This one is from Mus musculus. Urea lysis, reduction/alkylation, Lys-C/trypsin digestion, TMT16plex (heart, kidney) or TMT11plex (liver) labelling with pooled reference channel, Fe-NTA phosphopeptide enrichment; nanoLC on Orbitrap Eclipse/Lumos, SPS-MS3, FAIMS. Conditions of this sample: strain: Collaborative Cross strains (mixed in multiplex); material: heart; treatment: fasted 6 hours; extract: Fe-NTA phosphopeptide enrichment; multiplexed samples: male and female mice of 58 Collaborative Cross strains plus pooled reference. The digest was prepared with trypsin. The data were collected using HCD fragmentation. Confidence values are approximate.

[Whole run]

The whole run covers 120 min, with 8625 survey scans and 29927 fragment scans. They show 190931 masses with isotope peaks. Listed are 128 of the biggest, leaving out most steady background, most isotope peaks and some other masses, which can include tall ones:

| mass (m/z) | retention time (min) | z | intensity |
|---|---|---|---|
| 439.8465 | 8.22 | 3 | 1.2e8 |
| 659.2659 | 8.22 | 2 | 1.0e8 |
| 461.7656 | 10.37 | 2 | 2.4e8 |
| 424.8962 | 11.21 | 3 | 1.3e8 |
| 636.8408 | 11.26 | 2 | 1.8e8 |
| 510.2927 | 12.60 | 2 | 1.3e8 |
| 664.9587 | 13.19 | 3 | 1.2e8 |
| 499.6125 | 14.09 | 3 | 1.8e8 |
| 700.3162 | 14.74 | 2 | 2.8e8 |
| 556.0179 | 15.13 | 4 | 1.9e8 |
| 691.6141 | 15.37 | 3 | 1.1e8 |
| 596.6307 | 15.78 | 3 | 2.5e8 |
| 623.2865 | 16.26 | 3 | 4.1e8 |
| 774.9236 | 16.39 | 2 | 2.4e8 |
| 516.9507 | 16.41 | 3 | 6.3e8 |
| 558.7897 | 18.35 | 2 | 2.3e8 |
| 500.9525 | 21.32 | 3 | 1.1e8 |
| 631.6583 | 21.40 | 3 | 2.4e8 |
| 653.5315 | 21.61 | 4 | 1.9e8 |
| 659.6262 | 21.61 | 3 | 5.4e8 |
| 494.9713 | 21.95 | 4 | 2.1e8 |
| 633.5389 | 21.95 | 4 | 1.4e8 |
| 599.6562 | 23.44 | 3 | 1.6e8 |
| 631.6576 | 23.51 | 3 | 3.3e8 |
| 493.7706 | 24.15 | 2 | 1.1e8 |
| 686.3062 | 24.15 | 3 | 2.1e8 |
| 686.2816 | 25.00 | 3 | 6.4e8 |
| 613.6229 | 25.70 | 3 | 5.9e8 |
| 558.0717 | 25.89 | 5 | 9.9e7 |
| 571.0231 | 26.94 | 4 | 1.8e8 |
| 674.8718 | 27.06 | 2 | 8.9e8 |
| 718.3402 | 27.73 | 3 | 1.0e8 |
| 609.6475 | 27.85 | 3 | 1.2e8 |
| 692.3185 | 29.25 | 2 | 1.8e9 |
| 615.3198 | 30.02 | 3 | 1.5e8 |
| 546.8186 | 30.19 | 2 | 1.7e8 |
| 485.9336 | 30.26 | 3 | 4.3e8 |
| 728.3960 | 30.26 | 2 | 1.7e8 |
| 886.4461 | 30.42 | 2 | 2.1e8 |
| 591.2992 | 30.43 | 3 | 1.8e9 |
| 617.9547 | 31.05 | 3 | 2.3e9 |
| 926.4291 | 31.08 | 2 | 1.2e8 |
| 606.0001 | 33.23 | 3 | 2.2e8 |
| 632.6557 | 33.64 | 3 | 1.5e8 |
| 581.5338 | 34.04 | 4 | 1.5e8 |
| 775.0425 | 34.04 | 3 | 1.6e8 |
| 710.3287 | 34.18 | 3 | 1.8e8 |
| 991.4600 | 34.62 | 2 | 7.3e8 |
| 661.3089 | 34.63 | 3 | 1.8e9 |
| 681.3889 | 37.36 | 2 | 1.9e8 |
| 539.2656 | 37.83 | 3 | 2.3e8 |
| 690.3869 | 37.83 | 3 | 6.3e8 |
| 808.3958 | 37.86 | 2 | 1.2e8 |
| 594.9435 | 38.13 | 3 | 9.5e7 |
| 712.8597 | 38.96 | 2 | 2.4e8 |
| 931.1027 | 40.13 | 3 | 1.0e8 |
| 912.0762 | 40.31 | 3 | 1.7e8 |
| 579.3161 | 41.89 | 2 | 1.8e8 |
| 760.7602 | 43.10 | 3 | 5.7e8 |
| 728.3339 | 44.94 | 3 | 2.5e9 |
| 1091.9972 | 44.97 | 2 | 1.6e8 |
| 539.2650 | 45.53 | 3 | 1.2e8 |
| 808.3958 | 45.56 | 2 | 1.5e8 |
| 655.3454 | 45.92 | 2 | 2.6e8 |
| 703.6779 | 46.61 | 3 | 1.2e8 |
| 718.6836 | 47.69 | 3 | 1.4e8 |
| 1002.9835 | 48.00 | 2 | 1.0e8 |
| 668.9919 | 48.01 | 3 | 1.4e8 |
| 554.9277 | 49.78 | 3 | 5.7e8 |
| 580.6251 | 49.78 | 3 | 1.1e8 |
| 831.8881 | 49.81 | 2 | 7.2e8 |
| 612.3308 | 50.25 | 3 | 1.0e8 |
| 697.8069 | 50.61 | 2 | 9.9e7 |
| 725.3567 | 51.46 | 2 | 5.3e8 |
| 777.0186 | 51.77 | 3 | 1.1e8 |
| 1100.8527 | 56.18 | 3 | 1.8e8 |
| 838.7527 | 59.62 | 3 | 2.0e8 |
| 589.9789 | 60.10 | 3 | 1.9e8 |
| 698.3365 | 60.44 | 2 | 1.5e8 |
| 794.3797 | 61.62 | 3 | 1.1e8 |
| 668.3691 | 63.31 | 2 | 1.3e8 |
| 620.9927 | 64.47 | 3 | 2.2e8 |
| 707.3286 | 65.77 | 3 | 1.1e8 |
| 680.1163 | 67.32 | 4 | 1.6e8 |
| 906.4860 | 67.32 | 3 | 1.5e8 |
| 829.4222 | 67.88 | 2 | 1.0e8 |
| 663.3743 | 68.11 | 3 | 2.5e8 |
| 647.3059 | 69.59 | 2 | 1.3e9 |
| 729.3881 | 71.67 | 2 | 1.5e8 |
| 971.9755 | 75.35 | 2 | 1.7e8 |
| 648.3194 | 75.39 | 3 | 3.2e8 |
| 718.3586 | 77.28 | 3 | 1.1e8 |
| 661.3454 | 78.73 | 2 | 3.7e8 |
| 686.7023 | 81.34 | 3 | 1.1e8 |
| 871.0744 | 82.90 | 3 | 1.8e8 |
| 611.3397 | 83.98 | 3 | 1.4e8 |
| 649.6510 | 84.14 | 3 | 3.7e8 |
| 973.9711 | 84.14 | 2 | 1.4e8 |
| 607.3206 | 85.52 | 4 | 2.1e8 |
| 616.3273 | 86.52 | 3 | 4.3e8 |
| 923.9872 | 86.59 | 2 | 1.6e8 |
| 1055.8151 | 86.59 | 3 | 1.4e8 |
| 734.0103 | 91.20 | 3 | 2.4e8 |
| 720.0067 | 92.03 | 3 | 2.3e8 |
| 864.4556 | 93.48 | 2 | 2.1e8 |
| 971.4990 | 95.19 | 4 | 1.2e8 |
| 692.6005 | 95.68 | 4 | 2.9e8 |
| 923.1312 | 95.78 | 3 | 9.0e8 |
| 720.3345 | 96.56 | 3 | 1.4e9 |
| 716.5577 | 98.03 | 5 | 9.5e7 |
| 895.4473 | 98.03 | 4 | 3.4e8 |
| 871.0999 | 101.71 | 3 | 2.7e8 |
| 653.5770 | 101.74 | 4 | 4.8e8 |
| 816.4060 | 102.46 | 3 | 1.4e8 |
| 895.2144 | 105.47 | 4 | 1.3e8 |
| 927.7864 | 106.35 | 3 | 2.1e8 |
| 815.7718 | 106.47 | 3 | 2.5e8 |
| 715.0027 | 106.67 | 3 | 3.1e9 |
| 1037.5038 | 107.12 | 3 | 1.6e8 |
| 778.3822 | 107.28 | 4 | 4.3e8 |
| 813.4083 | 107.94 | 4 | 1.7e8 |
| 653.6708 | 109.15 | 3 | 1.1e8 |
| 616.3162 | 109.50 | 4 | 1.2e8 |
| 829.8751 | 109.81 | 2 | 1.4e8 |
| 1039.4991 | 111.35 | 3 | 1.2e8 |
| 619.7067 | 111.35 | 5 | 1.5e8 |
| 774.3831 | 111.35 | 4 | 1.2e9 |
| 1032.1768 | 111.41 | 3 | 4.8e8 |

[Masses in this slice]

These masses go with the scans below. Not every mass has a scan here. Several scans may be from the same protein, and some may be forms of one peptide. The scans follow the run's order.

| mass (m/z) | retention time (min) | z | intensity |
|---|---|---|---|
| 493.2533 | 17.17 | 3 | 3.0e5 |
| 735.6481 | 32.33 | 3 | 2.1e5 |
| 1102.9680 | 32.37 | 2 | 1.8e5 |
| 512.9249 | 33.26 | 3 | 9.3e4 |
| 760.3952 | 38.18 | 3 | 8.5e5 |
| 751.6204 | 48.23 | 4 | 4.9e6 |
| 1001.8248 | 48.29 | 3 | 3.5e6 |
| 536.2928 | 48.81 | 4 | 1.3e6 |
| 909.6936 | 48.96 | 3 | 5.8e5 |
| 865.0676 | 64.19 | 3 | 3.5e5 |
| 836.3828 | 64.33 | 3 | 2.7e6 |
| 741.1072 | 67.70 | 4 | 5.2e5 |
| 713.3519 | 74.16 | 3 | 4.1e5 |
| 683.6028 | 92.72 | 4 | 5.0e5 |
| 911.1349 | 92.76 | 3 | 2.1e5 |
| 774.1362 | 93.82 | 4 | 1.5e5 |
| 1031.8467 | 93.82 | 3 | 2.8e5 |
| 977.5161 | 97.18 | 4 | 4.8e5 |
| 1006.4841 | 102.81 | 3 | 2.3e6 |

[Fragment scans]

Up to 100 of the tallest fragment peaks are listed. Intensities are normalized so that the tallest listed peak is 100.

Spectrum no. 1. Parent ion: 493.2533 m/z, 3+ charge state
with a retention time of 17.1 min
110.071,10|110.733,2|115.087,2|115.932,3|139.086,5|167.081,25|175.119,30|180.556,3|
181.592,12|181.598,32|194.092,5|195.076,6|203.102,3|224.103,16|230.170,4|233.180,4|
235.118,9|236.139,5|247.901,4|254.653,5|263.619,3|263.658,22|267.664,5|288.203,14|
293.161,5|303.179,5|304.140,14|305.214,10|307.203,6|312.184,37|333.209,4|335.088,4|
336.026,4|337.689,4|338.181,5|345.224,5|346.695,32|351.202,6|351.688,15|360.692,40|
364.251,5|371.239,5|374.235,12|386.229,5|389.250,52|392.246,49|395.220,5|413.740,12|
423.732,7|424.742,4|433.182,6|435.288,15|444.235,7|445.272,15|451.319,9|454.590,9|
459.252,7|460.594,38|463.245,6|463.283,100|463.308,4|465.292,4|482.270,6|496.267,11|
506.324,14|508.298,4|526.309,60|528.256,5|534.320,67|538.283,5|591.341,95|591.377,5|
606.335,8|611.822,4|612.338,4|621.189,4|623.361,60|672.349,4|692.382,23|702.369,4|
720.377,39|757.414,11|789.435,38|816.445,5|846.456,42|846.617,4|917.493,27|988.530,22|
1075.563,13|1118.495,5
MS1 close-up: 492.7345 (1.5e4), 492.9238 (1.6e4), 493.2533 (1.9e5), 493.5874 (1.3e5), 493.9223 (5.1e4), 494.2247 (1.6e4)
Explained peaks: none
Putative IDs: no peptide assigned

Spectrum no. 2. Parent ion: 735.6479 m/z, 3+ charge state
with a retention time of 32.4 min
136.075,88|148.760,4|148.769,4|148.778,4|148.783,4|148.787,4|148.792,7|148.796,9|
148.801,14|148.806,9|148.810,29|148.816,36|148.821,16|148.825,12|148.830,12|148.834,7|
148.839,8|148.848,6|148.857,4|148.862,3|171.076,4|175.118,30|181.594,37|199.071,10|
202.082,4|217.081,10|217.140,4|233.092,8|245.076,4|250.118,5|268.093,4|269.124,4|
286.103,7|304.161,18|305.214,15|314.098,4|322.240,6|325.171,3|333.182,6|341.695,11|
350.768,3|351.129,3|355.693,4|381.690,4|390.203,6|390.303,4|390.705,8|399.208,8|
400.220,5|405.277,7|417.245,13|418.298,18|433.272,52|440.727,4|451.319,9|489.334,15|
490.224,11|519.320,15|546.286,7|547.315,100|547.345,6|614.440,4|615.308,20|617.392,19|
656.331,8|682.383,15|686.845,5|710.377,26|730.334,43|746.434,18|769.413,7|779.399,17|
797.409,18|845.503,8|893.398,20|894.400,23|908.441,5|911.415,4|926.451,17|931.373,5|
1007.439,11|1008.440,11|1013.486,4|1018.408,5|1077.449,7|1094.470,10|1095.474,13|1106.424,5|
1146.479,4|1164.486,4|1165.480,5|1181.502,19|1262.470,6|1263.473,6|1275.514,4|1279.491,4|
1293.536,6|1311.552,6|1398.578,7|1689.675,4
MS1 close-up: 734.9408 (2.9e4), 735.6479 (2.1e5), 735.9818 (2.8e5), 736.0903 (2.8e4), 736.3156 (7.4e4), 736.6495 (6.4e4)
Explained peaks: 547.32 b2; 136.08 immonium Y; 433.27 b1; 730.33 y6-H3PO4; 175.12 y1; 710.38 b3; 893.40 y7-H3PO4; 615.31 y5-H3PO4; 1181.50 y10-H3PO4; 304.16 y2; 797.41 b4; 779.40 b4-H2O; 926.45 b5; 305.21 intact tag; 519.32 a2; 682.38 a3; 1095.47 y9-H3PO4+i; 417.25 y3; 1008.44 y8-H3PO4+i; 1007.44 y8-H3PO4; 217.08 internal SE; 199.07 internal SE-H2O; 1094.47 y9-H3PO4; 546.29 y4; 769.41 a4; 405.28 a1; 908.44 b5-H2O; 400.22 y3-NH3; 1013.49 b6; 202.08 internal SN; 1279.49 y10
Putative IDs: {"[+304.2071]-QNYSESSNYDS[+79.9663]ELER": "secure, 99%"}

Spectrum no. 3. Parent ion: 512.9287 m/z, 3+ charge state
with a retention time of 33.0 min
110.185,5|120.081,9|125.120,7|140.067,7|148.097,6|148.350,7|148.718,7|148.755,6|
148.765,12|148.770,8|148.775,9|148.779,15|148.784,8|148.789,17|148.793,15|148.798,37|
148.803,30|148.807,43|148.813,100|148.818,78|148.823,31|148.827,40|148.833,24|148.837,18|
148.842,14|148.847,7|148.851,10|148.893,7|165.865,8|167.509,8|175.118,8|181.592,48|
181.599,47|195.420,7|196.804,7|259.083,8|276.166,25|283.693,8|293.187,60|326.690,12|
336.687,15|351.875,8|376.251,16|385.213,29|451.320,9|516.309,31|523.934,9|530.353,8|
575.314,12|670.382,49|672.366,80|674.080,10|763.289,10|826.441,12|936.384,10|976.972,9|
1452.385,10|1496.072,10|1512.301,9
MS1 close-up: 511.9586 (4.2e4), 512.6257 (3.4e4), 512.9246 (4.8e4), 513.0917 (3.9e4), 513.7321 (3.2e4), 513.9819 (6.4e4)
Explained peaks: 672.37 y6; 670.38 b5-H3PO4; 516.31 b3-H3PO4; 385.21 y7(2+); 276.17 y2; 376.25 b1; 336.69 y6(2+); 575.31 y5; 826.44 y8; 175.12 y1
Putative IDs: {"[+304.2071]-AAS[+79.9663]PGPPGLETR": "secure, 99%"}

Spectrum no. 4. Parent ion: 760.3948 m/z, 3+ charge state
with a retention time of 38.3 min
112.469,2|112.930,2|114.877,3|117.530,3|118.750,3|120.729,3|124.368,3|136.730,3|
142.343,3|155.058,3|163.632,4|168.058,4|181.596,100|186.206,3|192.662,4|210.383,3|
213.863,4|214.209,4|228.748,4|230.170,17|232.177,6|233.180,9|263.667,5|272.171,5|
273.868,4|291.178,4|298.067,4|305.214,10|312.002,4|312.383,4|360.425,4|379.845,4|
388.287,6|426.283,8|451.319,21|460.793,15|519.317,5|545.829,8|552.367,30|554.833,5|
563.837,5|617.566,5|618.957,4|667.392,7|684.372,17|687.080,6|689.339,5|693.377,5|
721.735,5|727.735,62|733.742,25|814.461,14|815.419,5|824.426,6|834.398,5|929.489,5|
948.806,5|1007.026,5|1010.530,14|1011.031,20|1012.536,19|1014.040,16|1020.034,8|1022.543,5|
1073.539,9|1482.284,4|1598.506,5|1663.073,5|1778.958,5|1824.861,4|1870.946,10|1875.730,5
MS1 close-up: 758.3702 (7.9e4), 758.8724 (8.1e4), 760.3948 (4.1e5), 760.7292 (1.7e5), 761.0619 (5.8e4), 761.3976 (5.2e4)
Explained peaks: 727.74 prec-H3PO4(3+); 552.37 y2; 451.32 y1; 684.37 b8-H3PO4(2+); 460.79 b3-H3PO4(2+); 814.46 y4; 305.21 intact tag; 1073.54 y7; 426.28 b2(2+); 667.39 y3; 554.83 b5-H3PO4(2+); 929.49 y5; 815.42 b10-H3PO4(2+)
Putative IDs: {"[+304.2071]-K[+304.2071]NS[+79.9663]TSGSDFDTK[+304.2071]": "probable, 90%", "[+304.2071]-K[+304.2071]NSTS[+79.9663]GSDFDTK[+304.2071]": "outside chance, 5%"}

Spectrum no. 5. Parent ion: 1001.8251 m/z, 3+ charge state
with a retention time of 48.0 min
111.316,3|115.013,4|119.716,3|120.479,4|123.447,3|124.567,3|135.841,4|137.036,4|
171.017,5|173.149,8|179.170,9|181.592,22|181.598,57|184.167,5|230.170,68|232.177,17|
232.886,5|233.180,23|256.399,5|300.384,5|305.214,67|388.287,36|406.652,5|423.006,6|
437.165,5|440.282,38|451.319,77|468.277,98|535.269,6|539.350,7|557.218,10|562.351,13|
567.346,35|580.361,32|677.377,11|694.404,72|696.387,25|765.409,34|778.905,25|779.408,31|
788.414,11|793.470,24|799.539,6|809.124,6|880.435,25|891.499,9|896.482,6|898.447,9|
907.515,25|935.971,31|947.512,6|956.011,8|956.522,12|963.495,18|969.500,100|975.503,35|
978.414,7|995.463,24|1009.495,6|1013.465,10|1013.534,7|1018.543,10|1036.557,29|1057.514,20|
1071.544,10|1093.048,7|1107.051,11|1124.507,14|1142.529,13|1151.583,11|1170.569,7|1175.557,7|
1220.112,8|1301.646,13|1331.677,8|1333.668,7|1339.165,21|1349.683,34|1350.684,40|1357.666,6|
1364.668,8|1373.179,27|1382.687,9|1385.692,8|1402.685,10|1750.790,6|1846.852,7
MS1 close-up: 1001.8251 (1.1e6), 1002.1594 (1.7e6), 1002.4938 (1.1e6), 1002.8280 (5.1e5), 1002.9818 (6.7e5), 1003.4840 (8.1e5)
Explained peaks: 468.28 b1; 451.32 y1; 694.40 y3; 305.21 intact tag; 1350.68 y9+i; 440.28 a1; 567.35 b2; 765.41 b4-H3PO4; 1349.68 y9; 580.36 y2; 779.41 b8-H3PO4(2+)+i; 1036.56 y6; 696.39 b3; 778.91 b8-H3PO4(2+); 907.52 y5; 880.44 b5-H3PO4; 793.47 y4; 995.46 b6-H3PO4; 1124.51 b7-H3PO4; 562.35 y2-H2O; 677.38 y3-NH3; 1151.58 y7; 557.22 internal PTDEN; 1018.54 y6-H2O; 891.50 y10(2+); 1331.68 y9-H2O; 956.01 y11(2+); 1013.53 y12(2+); 978.41 b5; 539.35 a2; 947.51 y11-NH3(2+)
Putative IDs: {"[+304.2071]-YVES[+79.9663]DDEK[+304.2071]PTDENVNEK[+304.2071]": "secure, 99%"}

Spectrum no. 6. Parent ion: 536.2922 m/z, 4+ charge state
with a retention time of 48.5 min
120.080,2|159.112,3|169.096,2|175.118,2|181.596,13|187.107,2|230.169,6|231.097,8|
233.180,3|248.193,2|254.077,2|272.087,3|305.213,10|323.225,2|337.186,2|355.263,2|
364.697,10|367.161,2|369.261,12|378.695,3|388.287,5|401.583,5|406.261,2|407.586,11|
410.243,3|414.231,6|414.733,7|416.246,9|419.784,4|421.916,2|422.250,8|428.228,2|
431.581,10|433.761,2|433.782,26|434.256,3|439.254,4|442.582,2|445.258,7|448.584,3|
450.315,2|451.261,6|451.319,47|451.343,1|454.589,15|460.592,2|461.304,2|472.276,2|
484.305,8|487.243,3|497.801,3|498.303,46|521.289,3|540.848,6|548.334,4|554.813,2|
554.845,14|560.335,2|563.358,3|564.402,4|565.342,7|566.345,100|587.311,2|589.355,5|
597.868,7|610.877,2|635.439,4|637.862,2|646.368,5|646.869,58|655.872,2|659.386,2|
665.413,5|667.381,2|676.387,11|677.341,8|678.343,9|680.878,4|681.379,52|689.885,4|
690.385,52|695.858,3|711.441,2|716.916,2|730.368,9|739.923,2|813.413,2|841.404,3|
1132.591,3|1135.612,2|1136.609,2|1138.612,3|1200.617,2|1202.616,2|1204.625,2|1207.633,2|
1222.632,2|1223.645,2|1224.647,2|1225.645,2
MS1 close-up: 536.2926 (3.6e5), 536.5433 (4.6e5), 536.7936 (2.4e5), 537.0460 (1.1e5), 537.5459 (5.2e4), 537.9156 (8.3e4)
Explained peaks: 566.35 y2; 646.87 b6-H3PO4(2+); 690.39 b7-H3PO4(2+); 451.32 y1; 498.30 b3(2+); 433.78 b2(2+); 554.85 b4(2+); 369.26 b1(2+); 305.21 intact tag; 730.37 b7-H2O(2+); 589.36 b5-H3PO4(2+); 665.41 y3; 548.33 y2-H2O; 159.11 internal SV-CO; 695.86 b6(2+); 187.11 internal SV; 169.10 internal SV-H2O; 739.92 b8-H3PO4(2+)
Putative IDs: {"[+304.2071]-K[+304.2071]EELS[+79.9663]DSVDK[+304.2071]": "secure, 98%"}

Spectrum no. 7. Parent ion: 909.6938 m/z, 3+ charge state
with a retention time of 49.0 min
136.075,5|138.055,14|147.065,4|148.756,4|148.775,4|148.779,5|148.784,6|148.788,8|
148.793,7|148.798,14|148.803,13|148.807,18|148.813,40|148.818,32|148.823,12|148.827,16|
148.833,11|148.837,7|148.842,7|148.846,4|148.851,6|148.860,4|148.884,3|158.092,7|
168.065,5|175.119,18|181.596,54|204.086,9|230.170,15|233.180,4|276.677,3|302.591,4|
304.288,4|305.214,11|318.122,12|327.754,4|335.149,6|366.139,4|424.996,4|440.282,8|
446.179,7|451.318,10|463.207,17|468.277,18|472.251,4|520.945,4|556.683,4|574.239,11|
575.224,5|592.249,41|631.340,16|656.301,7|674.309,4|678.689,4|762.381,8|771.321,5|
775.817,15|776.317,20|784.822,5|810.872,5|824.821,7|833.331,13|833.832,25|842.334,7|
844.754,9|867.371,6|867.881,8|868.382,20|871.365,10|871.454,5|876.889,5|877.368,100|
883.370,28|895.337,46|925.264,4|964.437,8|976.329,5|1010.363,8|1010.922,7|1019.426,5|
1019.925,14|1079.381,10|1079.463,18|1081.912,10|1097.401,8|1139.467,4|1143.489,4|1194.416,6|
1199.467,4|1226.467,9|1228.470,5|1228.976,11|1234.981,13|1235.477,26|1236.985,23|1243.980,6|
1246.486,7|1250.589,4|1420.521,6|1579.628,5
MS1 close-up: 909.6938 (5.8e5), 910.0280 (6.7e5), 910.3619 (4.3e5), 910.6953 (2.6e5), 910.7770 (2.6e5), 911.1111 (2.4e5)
Explained peaks: 895.34 y7; 592.25 y4; 833.83 y14-H3PO4(2+)+i; 776.32 y13-H3PO4(2+)+i; 468.28 b1; 1079.46 b6; 175.12 y1; 463.21 y3; 631.34 b2; 775.82 y13-H3PO4(2+); 833.33 y14-H3PO4(2+); 318.12 y2-NH3; 305.21 intact tag; 574.24 y4-H2O; 1079.38 y9-H2O; 964.44 b5; 440.28 a1; 762.38 b3; 1010.36 y8; 1097.40 y9; 867.88 b12-H3PO4(2+); 158.09 y1-NH3; 446.18 y3-NH3; 1194.42 y10-H2O; 335.15 y2; 136.08 immonium Y; 575.22 y4-NH3; 1019.43 b15-H3PO4(2+)
Putative IDs: {"[+304.2071]-YYMSDDIS[+79.9663]RDSDGMDEQC[+57.0215]R": "uncertain, 55%", "[+304.2071]-YYMSDDISRDS[+79.9663]DGMDEQC[+57.0215]R": "uncertain, 40%"}

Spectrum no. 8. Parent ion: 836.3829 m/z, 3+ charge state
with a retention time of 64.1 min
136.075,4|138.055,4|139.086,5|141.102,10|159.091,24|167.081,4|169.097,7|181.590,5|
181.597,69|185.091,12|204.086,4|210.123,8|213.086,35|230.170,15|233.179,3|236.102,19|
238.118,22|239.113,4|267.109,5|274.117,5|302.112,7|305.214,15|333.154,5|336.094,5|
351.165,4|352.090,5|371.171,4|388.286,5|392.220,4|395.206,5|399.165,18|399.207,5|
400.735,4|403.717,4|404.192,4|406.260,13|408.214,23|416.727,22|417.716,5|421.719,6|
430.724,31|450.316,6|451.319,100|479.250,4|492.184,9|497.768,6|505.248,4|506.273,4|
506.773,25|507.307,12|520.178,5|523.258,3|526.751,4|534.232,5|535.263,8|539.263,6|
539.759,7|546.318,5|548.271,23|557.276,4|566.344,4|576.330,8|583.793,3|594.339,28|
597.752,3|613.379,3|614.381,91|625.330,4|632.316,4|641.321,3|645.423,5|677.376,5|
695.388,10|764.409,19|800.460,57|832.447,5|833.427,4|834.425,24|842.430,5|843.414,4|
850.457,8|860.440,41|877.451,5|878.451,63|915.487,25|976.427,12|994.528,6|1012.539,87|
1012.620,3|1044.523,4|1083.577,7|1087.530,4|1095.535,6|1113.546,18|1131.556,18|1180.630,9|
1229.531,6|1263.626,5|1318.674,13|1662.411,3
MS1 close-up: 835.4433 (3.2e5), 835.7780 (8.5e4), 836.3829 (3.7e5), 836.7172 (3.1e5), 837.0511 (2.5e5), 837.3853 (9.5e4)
Explained peaks: 451.32 y1; 614.38 y2; 1012.54 y5; 878.45 b6-H3PO4; 800.46 y3; 213.09 internal PD; 594.34 b3; 506.77 y5(2+); 915.49 y4; 159.09 immonium W; 764.41 b5-H3PO4; 399.17 internal PDW; 305.21 intact tag; 406.26 b1; 507.31 b2; 185.09 internal PS; 976.43 b6; 695.39 b4; 141.10 internal PA-CO; 1180.63 y7; 576.33 b3-H2O; 302.11 internal DW; 169.10 internal PA; 1083.58 y6; 994.53 y5-H2O; 1229.53 b9-H3PO4; 497.77 y5-H2O(2+); 352.09 internal PSS[+79.9663]; 274.12 internal DW-CO; 336.09 internal S[+79.9663]PA; 677.38 b4-H2O; 520.18 internal PSS[+79.9663]PA; 566.34 a3; 625.33 y8-H3PO4(2+); 167.08 internal PS-H2O; 136.08 immonium Y; 400.74 y3(2+); 392.22 y3-NH3(2+)
Putative IDs: {"[+304.2071]-TTSTS[+79.9663]NPSS[+79.9663]PAPDWYK[+304.2071]": "probable, 90%", "[+304.2071]-TTSTS[+79.9663]NPS[+79.9663]SPAPDWYK[+304.2071]": "outside chance, 5%"}

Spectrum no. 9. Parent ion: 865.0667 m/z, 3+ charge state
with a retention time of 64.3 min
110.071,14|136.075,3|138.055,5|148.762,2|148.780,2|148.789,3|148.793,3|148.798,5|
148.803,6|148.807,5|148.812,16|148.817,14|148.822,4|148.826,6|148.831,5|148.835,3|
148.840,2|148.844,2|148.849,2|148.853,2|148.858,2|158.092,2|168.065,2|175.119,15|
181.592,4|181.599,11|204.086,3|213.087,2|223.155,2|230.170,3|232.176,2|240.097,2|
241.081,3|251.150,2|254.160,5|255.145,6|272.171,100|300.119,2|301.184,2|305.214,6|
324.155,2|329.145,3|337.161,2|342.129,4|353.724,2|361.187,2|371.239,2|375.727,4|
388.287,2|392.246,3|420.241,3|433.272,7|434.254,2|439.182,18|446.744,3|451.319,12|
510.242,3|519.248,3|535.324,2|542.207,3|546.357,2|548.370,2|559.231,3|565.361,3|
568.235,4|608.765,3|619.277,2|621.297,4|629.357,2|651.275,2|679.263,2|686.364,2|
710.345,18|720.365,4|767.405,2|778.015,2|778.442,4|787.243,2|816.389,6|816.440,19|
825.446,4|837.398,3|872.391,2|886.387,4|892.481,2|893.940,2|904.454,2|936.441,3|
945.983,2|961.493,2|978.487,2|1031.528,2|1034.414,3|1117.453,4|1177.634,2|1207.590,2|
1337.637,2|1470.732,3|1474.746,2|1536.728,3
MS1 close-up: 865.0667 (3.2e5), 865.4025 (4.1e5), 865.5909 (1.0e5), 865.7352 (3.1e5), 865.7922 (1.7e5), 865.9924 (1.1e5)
Explained peaks: 272.17 y2; 439.18 internal PPED; 710.35 y6; 175.12 y1; 110.07 immonium H; 255.15 y2-NH3; 305.21 intact tag; 254.16 y2-H2O; 720.37 b4-H3PO4; 1117.45 b7-H2O; 342.13 internal PED; 621.30 b3-H3PO4; 329.15 internal AEQ; 936.44 b6-H3PO4; 1034.41 b6; 392.25 b1; 158.09 y1-NH3; 1031.53 y9; 337.16 internal QAH; 1207.59 b9-H3PO4; 324.16 internal PPE
Putative IDs: {"[+304.2071]-SC[+57.0215]S[+79.9663]VTDTVAEQAHLPPEDPR": "favoured, 75%", "[+304.2071]-SC[+57.0215]SVT[+79.9663]DTVAEQAHLPPEDPR": "outside chance, 10%"}

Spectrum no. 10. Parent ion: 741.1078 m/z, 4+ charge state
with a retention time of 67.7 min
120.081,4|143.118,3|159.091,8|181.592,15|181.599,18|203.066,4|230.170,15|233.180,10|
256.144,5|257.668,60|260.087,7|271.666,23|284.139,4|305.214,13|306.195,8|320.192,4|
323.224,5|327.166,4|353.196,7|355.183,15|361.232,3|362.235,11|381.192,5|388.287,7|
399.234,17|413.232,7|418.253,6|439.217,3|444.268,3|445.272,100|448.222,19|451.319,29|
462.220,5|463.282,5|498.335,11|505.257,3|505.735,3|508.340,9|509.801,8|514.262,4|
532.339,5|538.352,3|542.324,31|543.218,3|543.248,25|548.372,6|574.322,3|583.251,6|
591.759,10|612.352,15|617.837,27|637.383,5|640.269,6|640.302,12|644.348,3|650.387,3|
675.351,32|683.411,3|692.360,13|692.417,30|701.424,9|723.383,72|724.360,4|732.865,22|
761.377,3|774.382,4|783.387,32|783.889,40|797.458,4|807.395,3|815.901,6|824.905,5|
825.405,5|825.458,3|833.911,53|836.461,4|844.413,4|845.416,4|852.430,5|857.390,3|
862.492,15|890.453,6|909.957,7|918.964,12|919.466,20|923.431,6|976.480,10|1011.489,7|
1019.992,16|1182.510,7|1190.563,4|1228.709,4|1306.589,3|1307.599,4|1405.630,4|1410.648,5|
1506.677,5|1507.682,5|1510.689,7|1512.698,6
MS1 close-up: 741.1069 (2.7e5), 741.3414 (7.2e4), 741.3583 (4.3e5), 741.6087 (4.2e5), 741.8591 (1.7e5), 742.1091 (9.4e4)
Explained peaks: 445.27 b2-H3PO4; 833.91 y12(2+); 783.89 y11(2+)+i; 675.35 y9(2+); 783.39 y11(2+); 542.32 b3-H3PO4; 451.32 y1; 617.84 y8(2+); 543.25 b2; 732.87 y10(2+); 919.47 y14(2+)+i; 1019.99 y16(2+); 862.49 y5; 305.21 intact tag; 640.30 b3; 918.96 y14(2+); 362.24 b1; 976.48 y15(2+); 508.34 y2; 159.09 immonium W; 509.80 y6(2+); 909.96 y14-H2O(2+); 1182.51 b8; 1011.49 y16-NH3(2+); 260.09 internal SDG; 890.45 y13(2+); 583.25 internal PPWSD; 640.27 internal PPWSDG; 923.43 b5; 637.38 y3; 825.41 y12-NH3(2+); 256.14 internal PW-CO; 381.19 internal PPW; 824.91 y12-H2O(2+); 774.38 y11-H2O(2+); 284.14 internal PW; 203.07 internal SD; 574.32 y7(2+); 825.46 b5-H3PO4; 543.22 internal PWSDG
Putative IDs: {"[+304.2071]-GT[+79.9663]PPWSDGLTTDDSERPQEGK[+304.2071]": "secure, 99%"}

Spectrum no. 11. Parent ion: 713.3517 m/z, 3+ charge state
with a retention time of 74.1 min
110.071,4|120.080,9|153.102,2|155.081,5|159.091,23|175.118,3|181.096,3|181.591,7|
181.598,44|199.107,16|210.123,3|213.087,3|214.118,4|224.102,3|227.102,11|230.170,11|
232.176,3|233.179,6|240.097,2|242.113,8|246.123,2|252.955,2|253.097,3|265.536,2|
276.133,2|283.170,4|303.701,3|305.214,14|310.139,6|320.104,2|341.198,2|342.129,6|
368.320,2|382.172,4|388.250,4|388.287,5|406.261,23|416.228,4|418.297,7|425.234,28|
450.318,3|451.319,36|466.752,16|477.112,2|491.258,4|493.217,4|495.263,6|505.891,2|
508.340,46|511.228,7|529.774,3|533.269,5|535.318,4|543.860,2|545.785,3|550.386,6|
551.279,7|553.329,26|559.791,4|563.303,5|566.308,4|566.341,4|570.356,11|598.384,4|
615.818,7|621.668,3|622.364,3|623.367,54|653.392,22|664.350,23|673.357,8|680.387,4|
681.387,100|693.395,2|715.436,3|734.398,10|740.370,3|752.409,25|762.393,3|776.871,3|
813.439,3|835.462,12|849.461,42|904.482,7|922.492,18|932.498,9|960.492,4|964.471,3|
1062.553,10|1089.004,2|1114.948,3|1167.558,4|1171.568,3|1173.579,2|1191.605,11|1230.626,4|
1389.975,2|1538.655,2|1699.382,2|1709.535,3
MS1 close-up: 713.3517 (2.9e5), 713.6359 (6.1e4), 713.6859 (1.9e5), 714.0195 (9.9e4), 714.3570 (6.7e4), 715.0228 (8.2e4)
Explained peaks: 681.39 b3; 623.37 y3; 508.34 y2; 849.46 y5; 451.32 y1; 425.23 y5(2+); 553.33 b2; 752.41 y4; 159.09 immonium W; 406.26 b1; 653.39 a3; 922.49 b6; 466.75 y6-H3PO4(2+); 199.11 internal PE-CO; 305.21 intact tag; 835.46 b5; 1191.61 b8-H3PO4; 227.10 internal PE; 734.40 y4-H2O; 932.50 y6-H3PO4; 120.08 immonium F; 242.11 internal PGS; 904.48 b6-H2O; 342.13 internal PED; 155.08 internal PG; 416.23 y5-H2O(2+); 559.79 y7-H3PO4(2+); 535.32 b2-H2O; 224.10 internal PGS-H2O; 276.13 internal FQ
Putative IDs: {"[+304.2071]-TFQPGSWT[+79.9663]PEDGK[+304.2071]": "secure, 99%"}

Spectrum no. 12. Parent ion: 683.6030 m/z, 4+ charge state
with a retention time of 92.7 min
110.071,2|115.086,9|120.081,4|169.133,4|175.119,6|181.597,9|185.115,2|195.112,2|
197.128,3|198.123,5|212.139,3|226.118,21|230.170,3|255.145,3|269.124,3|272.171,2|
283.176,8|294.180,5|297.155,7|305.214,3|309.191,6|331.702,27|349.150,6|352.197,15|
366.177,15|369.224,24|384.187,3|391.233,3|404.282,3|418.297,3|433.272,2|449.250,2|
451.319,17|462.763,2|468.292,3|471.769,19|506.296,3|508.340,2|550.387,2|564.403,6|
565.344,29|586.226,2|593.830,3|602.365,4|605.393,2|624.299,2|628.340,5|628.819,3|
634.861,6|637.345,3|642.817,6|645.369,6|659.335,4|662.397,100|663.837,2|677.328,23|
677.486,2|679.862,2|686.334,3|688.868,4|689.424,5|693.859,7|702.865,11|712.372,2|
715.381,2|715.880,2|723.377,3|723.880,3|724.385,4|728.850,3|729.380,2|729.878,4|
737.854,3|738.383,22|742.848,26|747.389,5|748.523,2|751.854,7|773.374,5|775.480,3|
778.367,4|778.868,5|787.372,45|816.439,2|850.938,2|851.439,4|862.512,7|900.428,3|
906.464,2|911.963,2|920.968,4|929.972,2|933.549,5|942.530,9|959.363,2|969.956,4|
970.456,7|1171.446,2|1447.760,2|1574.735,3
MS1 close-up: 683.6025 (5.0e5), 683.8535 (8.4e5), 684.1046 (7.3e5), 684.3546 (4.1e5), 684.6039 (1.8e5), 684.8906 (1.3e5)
Explained peaks: 662.40 y6; 787.37 b11(2+); 565.34 y5; 331.70 y6(2+); 742.85 b10-H2O(2+); 369.22 y3; 677.33 b9-H2O(2+); 738.38 b11-H3PO4(2+); 226.12 internal PQ; 471.77 b6-H3PO4(2+); 352.20 y3-NH3; 702.87 b10-H3PO4(2+); 942.53 b6-H3PO4; 283.18 y5(2+); 862.51 y8; 297.16 internal APQ; 751.85 b10(2+); 970.46 b15-NH3(2+); 645.37 y6-NH3; 642.82 b8(2+); 175.12 y1; 933.55 y9; 198.12 internal PQ-CO; 778.87 b11-H2O(2+)+i; 689.42 b3; 294.18 internal PPV; 778.37 b11-H2O(2+); 169.13 internal PV-CO; 724.39 y14(2+); 851.44 b13-H3PO4(2+)+i; 120.08 immonium F; 969.96 b15-H2O(2+); 637.35 b9-H3PO4(2+); 305.21 intact tag; 404.28 b1; 775.48 y7; 384.19 internal PQAS; 468.29 y4; 197.13 internal PV; 391.23 internal PPVP; 686.33 b9(2+); 255.15 y2-NH3; 593.83 b8-H3PO4(2+); 195.11 internal PP; 850.94 b13-H3PO4(2+); 272.17 y2; 929.97 b15-H3PO4(2+); 1447.76 y14; 185.12 y3(2+); 715.88 y14-NH3(2+); 715.38 y14-H2O(2+)
Putative IDs: {"[+304.2071]-VERPSS[+79.9663]PFSMAPQASLPPVPPR": "favoured, 80%", "[+304.2071]-VERPS[+79.9663]SPFSMAPQASLPPVPPR": "outside chance, 15%"}

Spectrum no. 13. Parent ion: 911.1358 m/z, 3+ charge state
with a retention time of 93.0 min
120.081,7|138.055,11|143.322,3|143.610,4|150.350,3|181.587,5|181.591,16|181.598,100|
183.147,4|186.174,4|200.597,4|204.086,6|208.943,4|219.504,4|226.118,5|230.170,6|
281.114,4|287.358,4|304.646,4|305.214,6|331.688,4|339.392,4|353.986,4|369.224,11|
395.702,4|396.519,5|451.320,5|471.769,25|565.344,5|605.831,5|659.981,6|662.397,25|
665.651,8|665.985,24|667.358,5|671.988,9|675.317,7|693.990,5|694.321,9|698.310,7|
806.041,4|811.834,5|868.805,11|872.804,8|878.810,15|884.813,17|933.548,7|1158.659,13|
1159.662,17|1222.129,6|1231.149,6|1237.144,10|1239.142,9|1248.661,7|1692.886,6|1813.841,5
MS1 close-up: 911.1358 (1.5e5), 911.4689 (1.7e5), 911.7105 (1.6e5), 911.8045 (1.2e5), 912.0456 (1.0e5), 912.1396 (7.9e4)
Explained peaks: 471.77 b6-H3PO4(2+); 662.40 y6; 1159.66 y11+i; 1158.66 y11; 369.22 y3; 933.55 y9; 120.08 immonium F; 305.21 intact tag; 565.34 y5
Putative IDs: {"[+304.2071]-VERPSS[+79.9663]PFSMAPQASLPPVPPR": "favoured, 80%", "[+304.2071]-VERPS[+79.9663]SPFSMAPQASLPPVPPR": "outside chance, 10%"}

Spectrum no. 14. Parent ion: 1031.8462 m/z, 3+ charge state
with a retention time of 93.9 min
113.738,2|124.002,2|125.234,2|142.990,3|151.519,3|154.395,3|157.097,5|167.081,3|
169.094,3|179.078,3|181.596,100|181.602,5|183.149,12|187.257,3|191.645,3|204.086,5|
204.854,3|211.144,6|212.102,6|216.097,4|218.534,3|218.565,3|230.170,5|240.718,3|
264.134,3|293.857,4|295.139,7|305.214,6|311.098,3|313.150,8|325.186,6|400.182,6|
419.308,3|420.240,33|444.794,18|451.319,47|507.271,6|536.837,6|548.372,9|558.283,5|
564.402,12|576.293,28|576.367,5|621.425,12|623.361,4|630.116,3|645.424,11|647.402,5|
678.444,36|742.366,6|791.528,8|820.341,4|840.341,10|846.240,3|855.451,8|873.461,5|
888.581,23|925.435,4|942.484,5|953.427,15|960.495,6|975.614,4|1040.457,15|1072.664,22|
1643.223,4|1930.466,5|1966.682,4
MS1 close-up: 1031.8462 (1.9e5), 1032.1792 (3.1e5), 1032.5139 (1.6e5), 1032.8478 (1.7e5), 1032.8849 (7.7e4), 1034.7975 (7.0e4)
Explained peaks: 451.32 y1; 678.44 y4; 420.24 b1; 576.29 b3-H3PO4; 888.58 y6; 1072.66 y8; 444.79 y6(2+); 1040.46 b7-H2O; 953.43 b6-H2O; 564.40 y2; 183.15 internal PL-CO; 621.43 y3; 840.34 b5-H2O; 313.15 internal PNT; 791.53 y5; 295.14 internal PNT-H2O; 960.50 b7-H3PO4; 305.21 intact tag; 212.10 internal PN; 400.18 internal SPNT; 536.84 y8(2+); 211.14 internal PL; 325.19 internal PLGG; 873.46 b6-H3PO4; 975.61 y7; 216.10 internal NT
Putative IDs: {"[+304.2071]-N[+0.9840]S[+79.9663]SPSISPNTSFASDGSPSPLGGIK[+304.2071]": "probable, 90%"}

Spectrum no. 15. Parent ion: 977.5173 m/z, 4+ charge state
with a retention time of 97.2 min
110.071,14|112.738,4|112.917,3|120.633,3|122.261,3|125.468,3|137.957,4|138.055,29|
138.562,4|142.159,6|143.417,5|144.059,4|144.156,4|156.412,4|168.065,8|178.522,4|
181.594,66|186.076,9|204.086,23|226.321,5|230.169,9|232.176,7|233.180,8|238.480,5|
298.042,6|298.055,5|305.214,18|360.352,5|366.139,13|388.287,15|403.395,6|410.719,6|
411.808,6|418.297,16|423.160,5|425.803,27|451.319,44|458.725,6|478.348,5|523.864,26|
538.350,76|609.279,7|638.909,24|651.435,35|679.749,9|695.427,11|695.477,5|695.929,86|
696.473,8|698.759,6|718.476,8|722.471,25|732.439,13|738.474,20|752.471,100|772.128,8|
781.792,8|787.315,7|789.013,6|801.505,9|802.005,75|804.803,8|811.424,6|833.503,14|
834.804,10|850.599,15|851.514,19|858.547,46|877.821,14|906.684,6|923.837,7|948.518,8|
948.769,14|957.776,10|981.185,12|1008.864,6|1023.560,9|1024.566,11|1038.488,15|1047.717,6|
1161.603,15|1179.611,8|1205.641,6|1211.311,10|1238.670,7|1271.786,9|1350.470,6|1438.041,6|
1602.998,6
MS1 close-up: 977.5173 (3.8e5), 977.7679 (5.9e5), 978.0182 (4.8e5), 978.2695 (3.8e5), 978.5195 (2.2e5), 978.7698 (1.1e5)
Explained peaks: 752.47 b8(2+); 695.93 b7(2+); 538.35 y2; 802.01 b9(2+); 858.55 b10(2+); 451.32 y1; 651.44 y3; 425.80 b2(2+); 523.86 b4(2+); 722.47 y4; 638.91 b6(2+); 851.51 y5; 305.21 intact tag; 418.30 b1; 850.60 b2; 110.07 immonium H; 833.50 y5-H2O; 732.44 b15(3+); 1024.57 y7+i; 834.80 b17(3+); 1023.56 y7; 679.75 b13(3+); 1179.61 y9-H3PO4; 1603.00 b9
Putative IDs: {"[+304.2071]-IK[+304.2071]PVTENLVLPSHTGFC[+57.0215]QSS[+79.9663]GDEALSK[+304.2071]": "uncertain, 40%", "[+304.2071]-IK[+304.2071]PVTENLVLPSHTGFC[+57.0215]QS[+79.9663]SGDEALSK[+304.2071]": "outside chance, 30%", "[+304.2071]-IK[+304.2071]PVTENLVLPS[+79.9663]HTGFC[+57.0215]QSSGDEALSK[+304.2071]": "outside chance, 15%", "[+304.2071]-IK[+304.2071]PVTENLVLPSHT[+79.9663]GFC[+57.0215]QSSGDEALSK[+304.2071]": "outside chance, 10%"}

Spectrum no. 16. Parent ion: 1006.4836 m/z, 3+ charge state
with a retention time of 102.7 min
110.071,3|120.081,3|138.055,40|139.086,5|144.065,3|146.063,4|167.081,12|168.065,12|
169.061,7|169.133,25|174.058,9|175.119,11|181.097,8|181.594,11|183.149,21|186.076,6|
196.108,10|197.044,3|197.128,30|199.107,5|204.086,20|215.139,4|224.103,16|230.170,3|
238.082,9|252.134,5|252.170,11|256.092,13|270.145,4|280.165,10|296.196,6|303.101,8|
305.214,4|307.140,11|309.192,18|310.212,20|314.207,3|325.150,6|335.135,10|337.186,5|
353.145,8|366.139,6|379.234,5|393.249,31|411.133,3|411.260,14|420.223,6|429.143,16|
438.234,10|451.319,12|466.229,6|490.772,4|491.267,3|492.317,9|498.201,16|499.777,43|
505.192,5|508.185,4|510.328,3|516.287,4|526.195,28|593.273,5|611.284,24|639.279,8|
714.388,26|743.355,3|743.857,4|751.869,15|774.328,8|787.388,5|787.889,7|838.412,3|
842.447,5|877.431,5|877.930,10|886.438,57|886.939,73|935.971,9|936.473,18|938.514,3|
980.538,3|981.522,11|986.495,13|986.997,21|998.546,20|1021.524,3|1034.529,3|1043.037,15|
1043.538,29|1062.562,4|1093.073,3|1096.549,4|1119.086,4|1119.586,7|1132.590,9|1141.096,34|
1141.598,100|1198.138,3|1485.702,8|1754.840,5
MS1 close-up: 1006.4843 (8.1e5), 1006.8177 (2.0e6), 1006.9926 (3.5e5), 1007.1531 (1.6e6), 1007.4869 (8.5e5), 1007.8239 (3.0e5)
Explained peaks: 886.94 y17(2+)+i; 886.44 y17(2+); 499.78 y10(2+); 1141.10 y22(2+); 1043.54 y20(2+)+i; 526.20 b5-H3PO4; 714.39 y8; 987.00 y19(2+)+i; 310.21 internal IPV; 998.55 y10; 936.47 y18(2+)+i; 429.14 b4-H3PO4; 1043.04 y20(2+); 751.87 y14(2+); 411.26 internal PVLT; 986.50 y19(2+); 175.12 y1; 981.52 y10-NH3; 877.93 y17-NH3(2+); 174.06 b1; 935.97 y18(2+); 1132.59 y22-NH3(2+); 303.10 b2; 639.28 b6-H3PO4; 1485.70 y14-NH3; 787.89 y15(2+)+i; 296.20 internal VLT-H2O; 505.19 internal PYED; 877.43 y17-H2O(2+); 252.13 internal PTA-H2O; 787.39 y15(2+); 1754.84 y17-NH3; 146.06 a1; 1096.55 y11-NH3; 270.15 internal PTA; 743.86 y14-NH3(2+)+i; 516.29 y6; 490.77 y10-H2O(2+); 1034.53 y20-NH3(2+); 980.54 y10-H2O; 743.36 y14-NH3(2+); 510.33 internal PVLTV; 314.21 internal VLT; 491.27 y10-NH3(2+)
Putative IDs: {"[+42.0106]-MEGS[+79.9663]PIPVLTVPTAPYEDQRPTGGGGLR": "secure, 99%"}

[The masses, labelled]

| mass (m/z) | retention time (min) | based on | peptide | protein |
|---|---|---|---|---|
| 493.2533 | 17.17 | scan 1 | no label | - |
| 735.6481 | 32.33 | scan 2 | [+304.2071]-QNYSESSNYDS[+79.9663]ELER | Atrx |
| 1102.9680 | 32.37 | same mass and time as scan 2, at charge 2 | [+304.2071]-QNYSESSNYDS[+79.9663]ELER | Atrx |
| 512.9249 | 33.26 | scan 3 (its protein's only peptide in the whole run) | [+304.2071]-AAS[+79.9663]PGPPGLETR | Cep350 (rests on one peptide) |
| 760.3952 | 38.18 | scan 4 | [+304.2071]-K[+304.2071]NS[+79.9663]TSGSDFDTK[+304.2071] (site uncertain) | Atrx |
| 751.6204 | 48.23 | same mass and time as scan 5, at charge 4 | [+304.2071]-YVES[+79.9663]DDEK[+304.2071]PTDENVNEK[+304.2071] | Atrx |
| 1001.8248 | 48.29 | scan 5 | [+304.2071]-YVES[+79.9663]DDEK[+304.2071]PTDENVNEK[+304.2071] | Atrx |
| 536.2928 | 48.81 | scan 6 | [+304.2071]-K[+304.2071]EELS[+79.9663]DSVDK[+304.2071] | Atrx |
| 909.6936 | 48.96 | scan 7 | [+304.2071]-YYMSDDIS[+79.9663]RDSDGMDEQC[+57.0215]R (site uncertain) | Atrx |
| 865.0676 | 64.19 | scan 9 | [+304.2071]-SC[+57.0215]S[+79.9663]VTDTVAEQAHLPPEDPR (site uncertain) | a variant or close relative of Nedd4l |
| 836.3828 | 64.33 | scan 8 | [+304.2071]-TTSTS[+79.9663]NPSS[+79.9663]PAPDWYK[+304.2071] (site uncertain) | Atrx |
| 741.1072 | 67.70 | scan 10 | [+304.2071]-GT[+79.9663]PPWSDGLTTDDSERPQEGK[+304.2071] | Rabl6 |
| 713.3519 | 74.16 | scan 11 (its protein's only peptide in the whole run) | [+304.2071]-TFQPGSWT[+79.9663]PEDGK[+304.2071] | Ndufaf2 (rests on one peptide) |
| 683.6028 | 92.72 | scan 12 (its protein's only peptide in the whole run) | [+304.2071]-VERPSS[+79.9663]PFSMAPQASLPPVPPR (site uncertain) | Cbl (rests on one peptide) |
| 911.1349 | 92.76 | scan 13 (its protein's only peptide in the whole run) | [+304.2071]-VERPSS[+79.9663]PFSMAPQASLPPVPPR (site uncertain) | Cbl (rests on one peptide) |
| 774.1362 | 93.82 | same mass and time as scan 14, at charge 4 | [+304.2071]-N[+0.9840]S[+79.9663]SPSISPNTSFASDGSPSPLGGIK[+304.2071] | Xrn2 |
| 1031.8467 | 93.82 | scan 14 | [+304.2071]-N[+0.9840]S[+79.9663]SPSISPNTSFASDGSPSPLGGIK[+304.2071] | Xrn2 |
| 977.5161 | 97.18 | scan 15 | [+304.2071]-IK[+304.2071]PVTENLVLPSHTGFC[+57.0215]QSS[+79.9663]GDEALSK[+304.2071] (site uncertain) | Atrx |
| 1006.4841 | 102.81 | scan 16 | [+42.0106]-MEGS[+79.9663]PIPVLTVPTAPYEDQRPTGGGGLR | Pgm5 |

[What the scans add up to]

- Scans 2, 4, 5, 6, 7, 8 and 15: 7 peptides of Transcriptional regulator ATRX (Atrx, Q61687). These scans cover residues 89-105, 202-220, 764-775, 791-805, 1037-1046, 1205-1231 and 1971-1986 of its 2476 residues.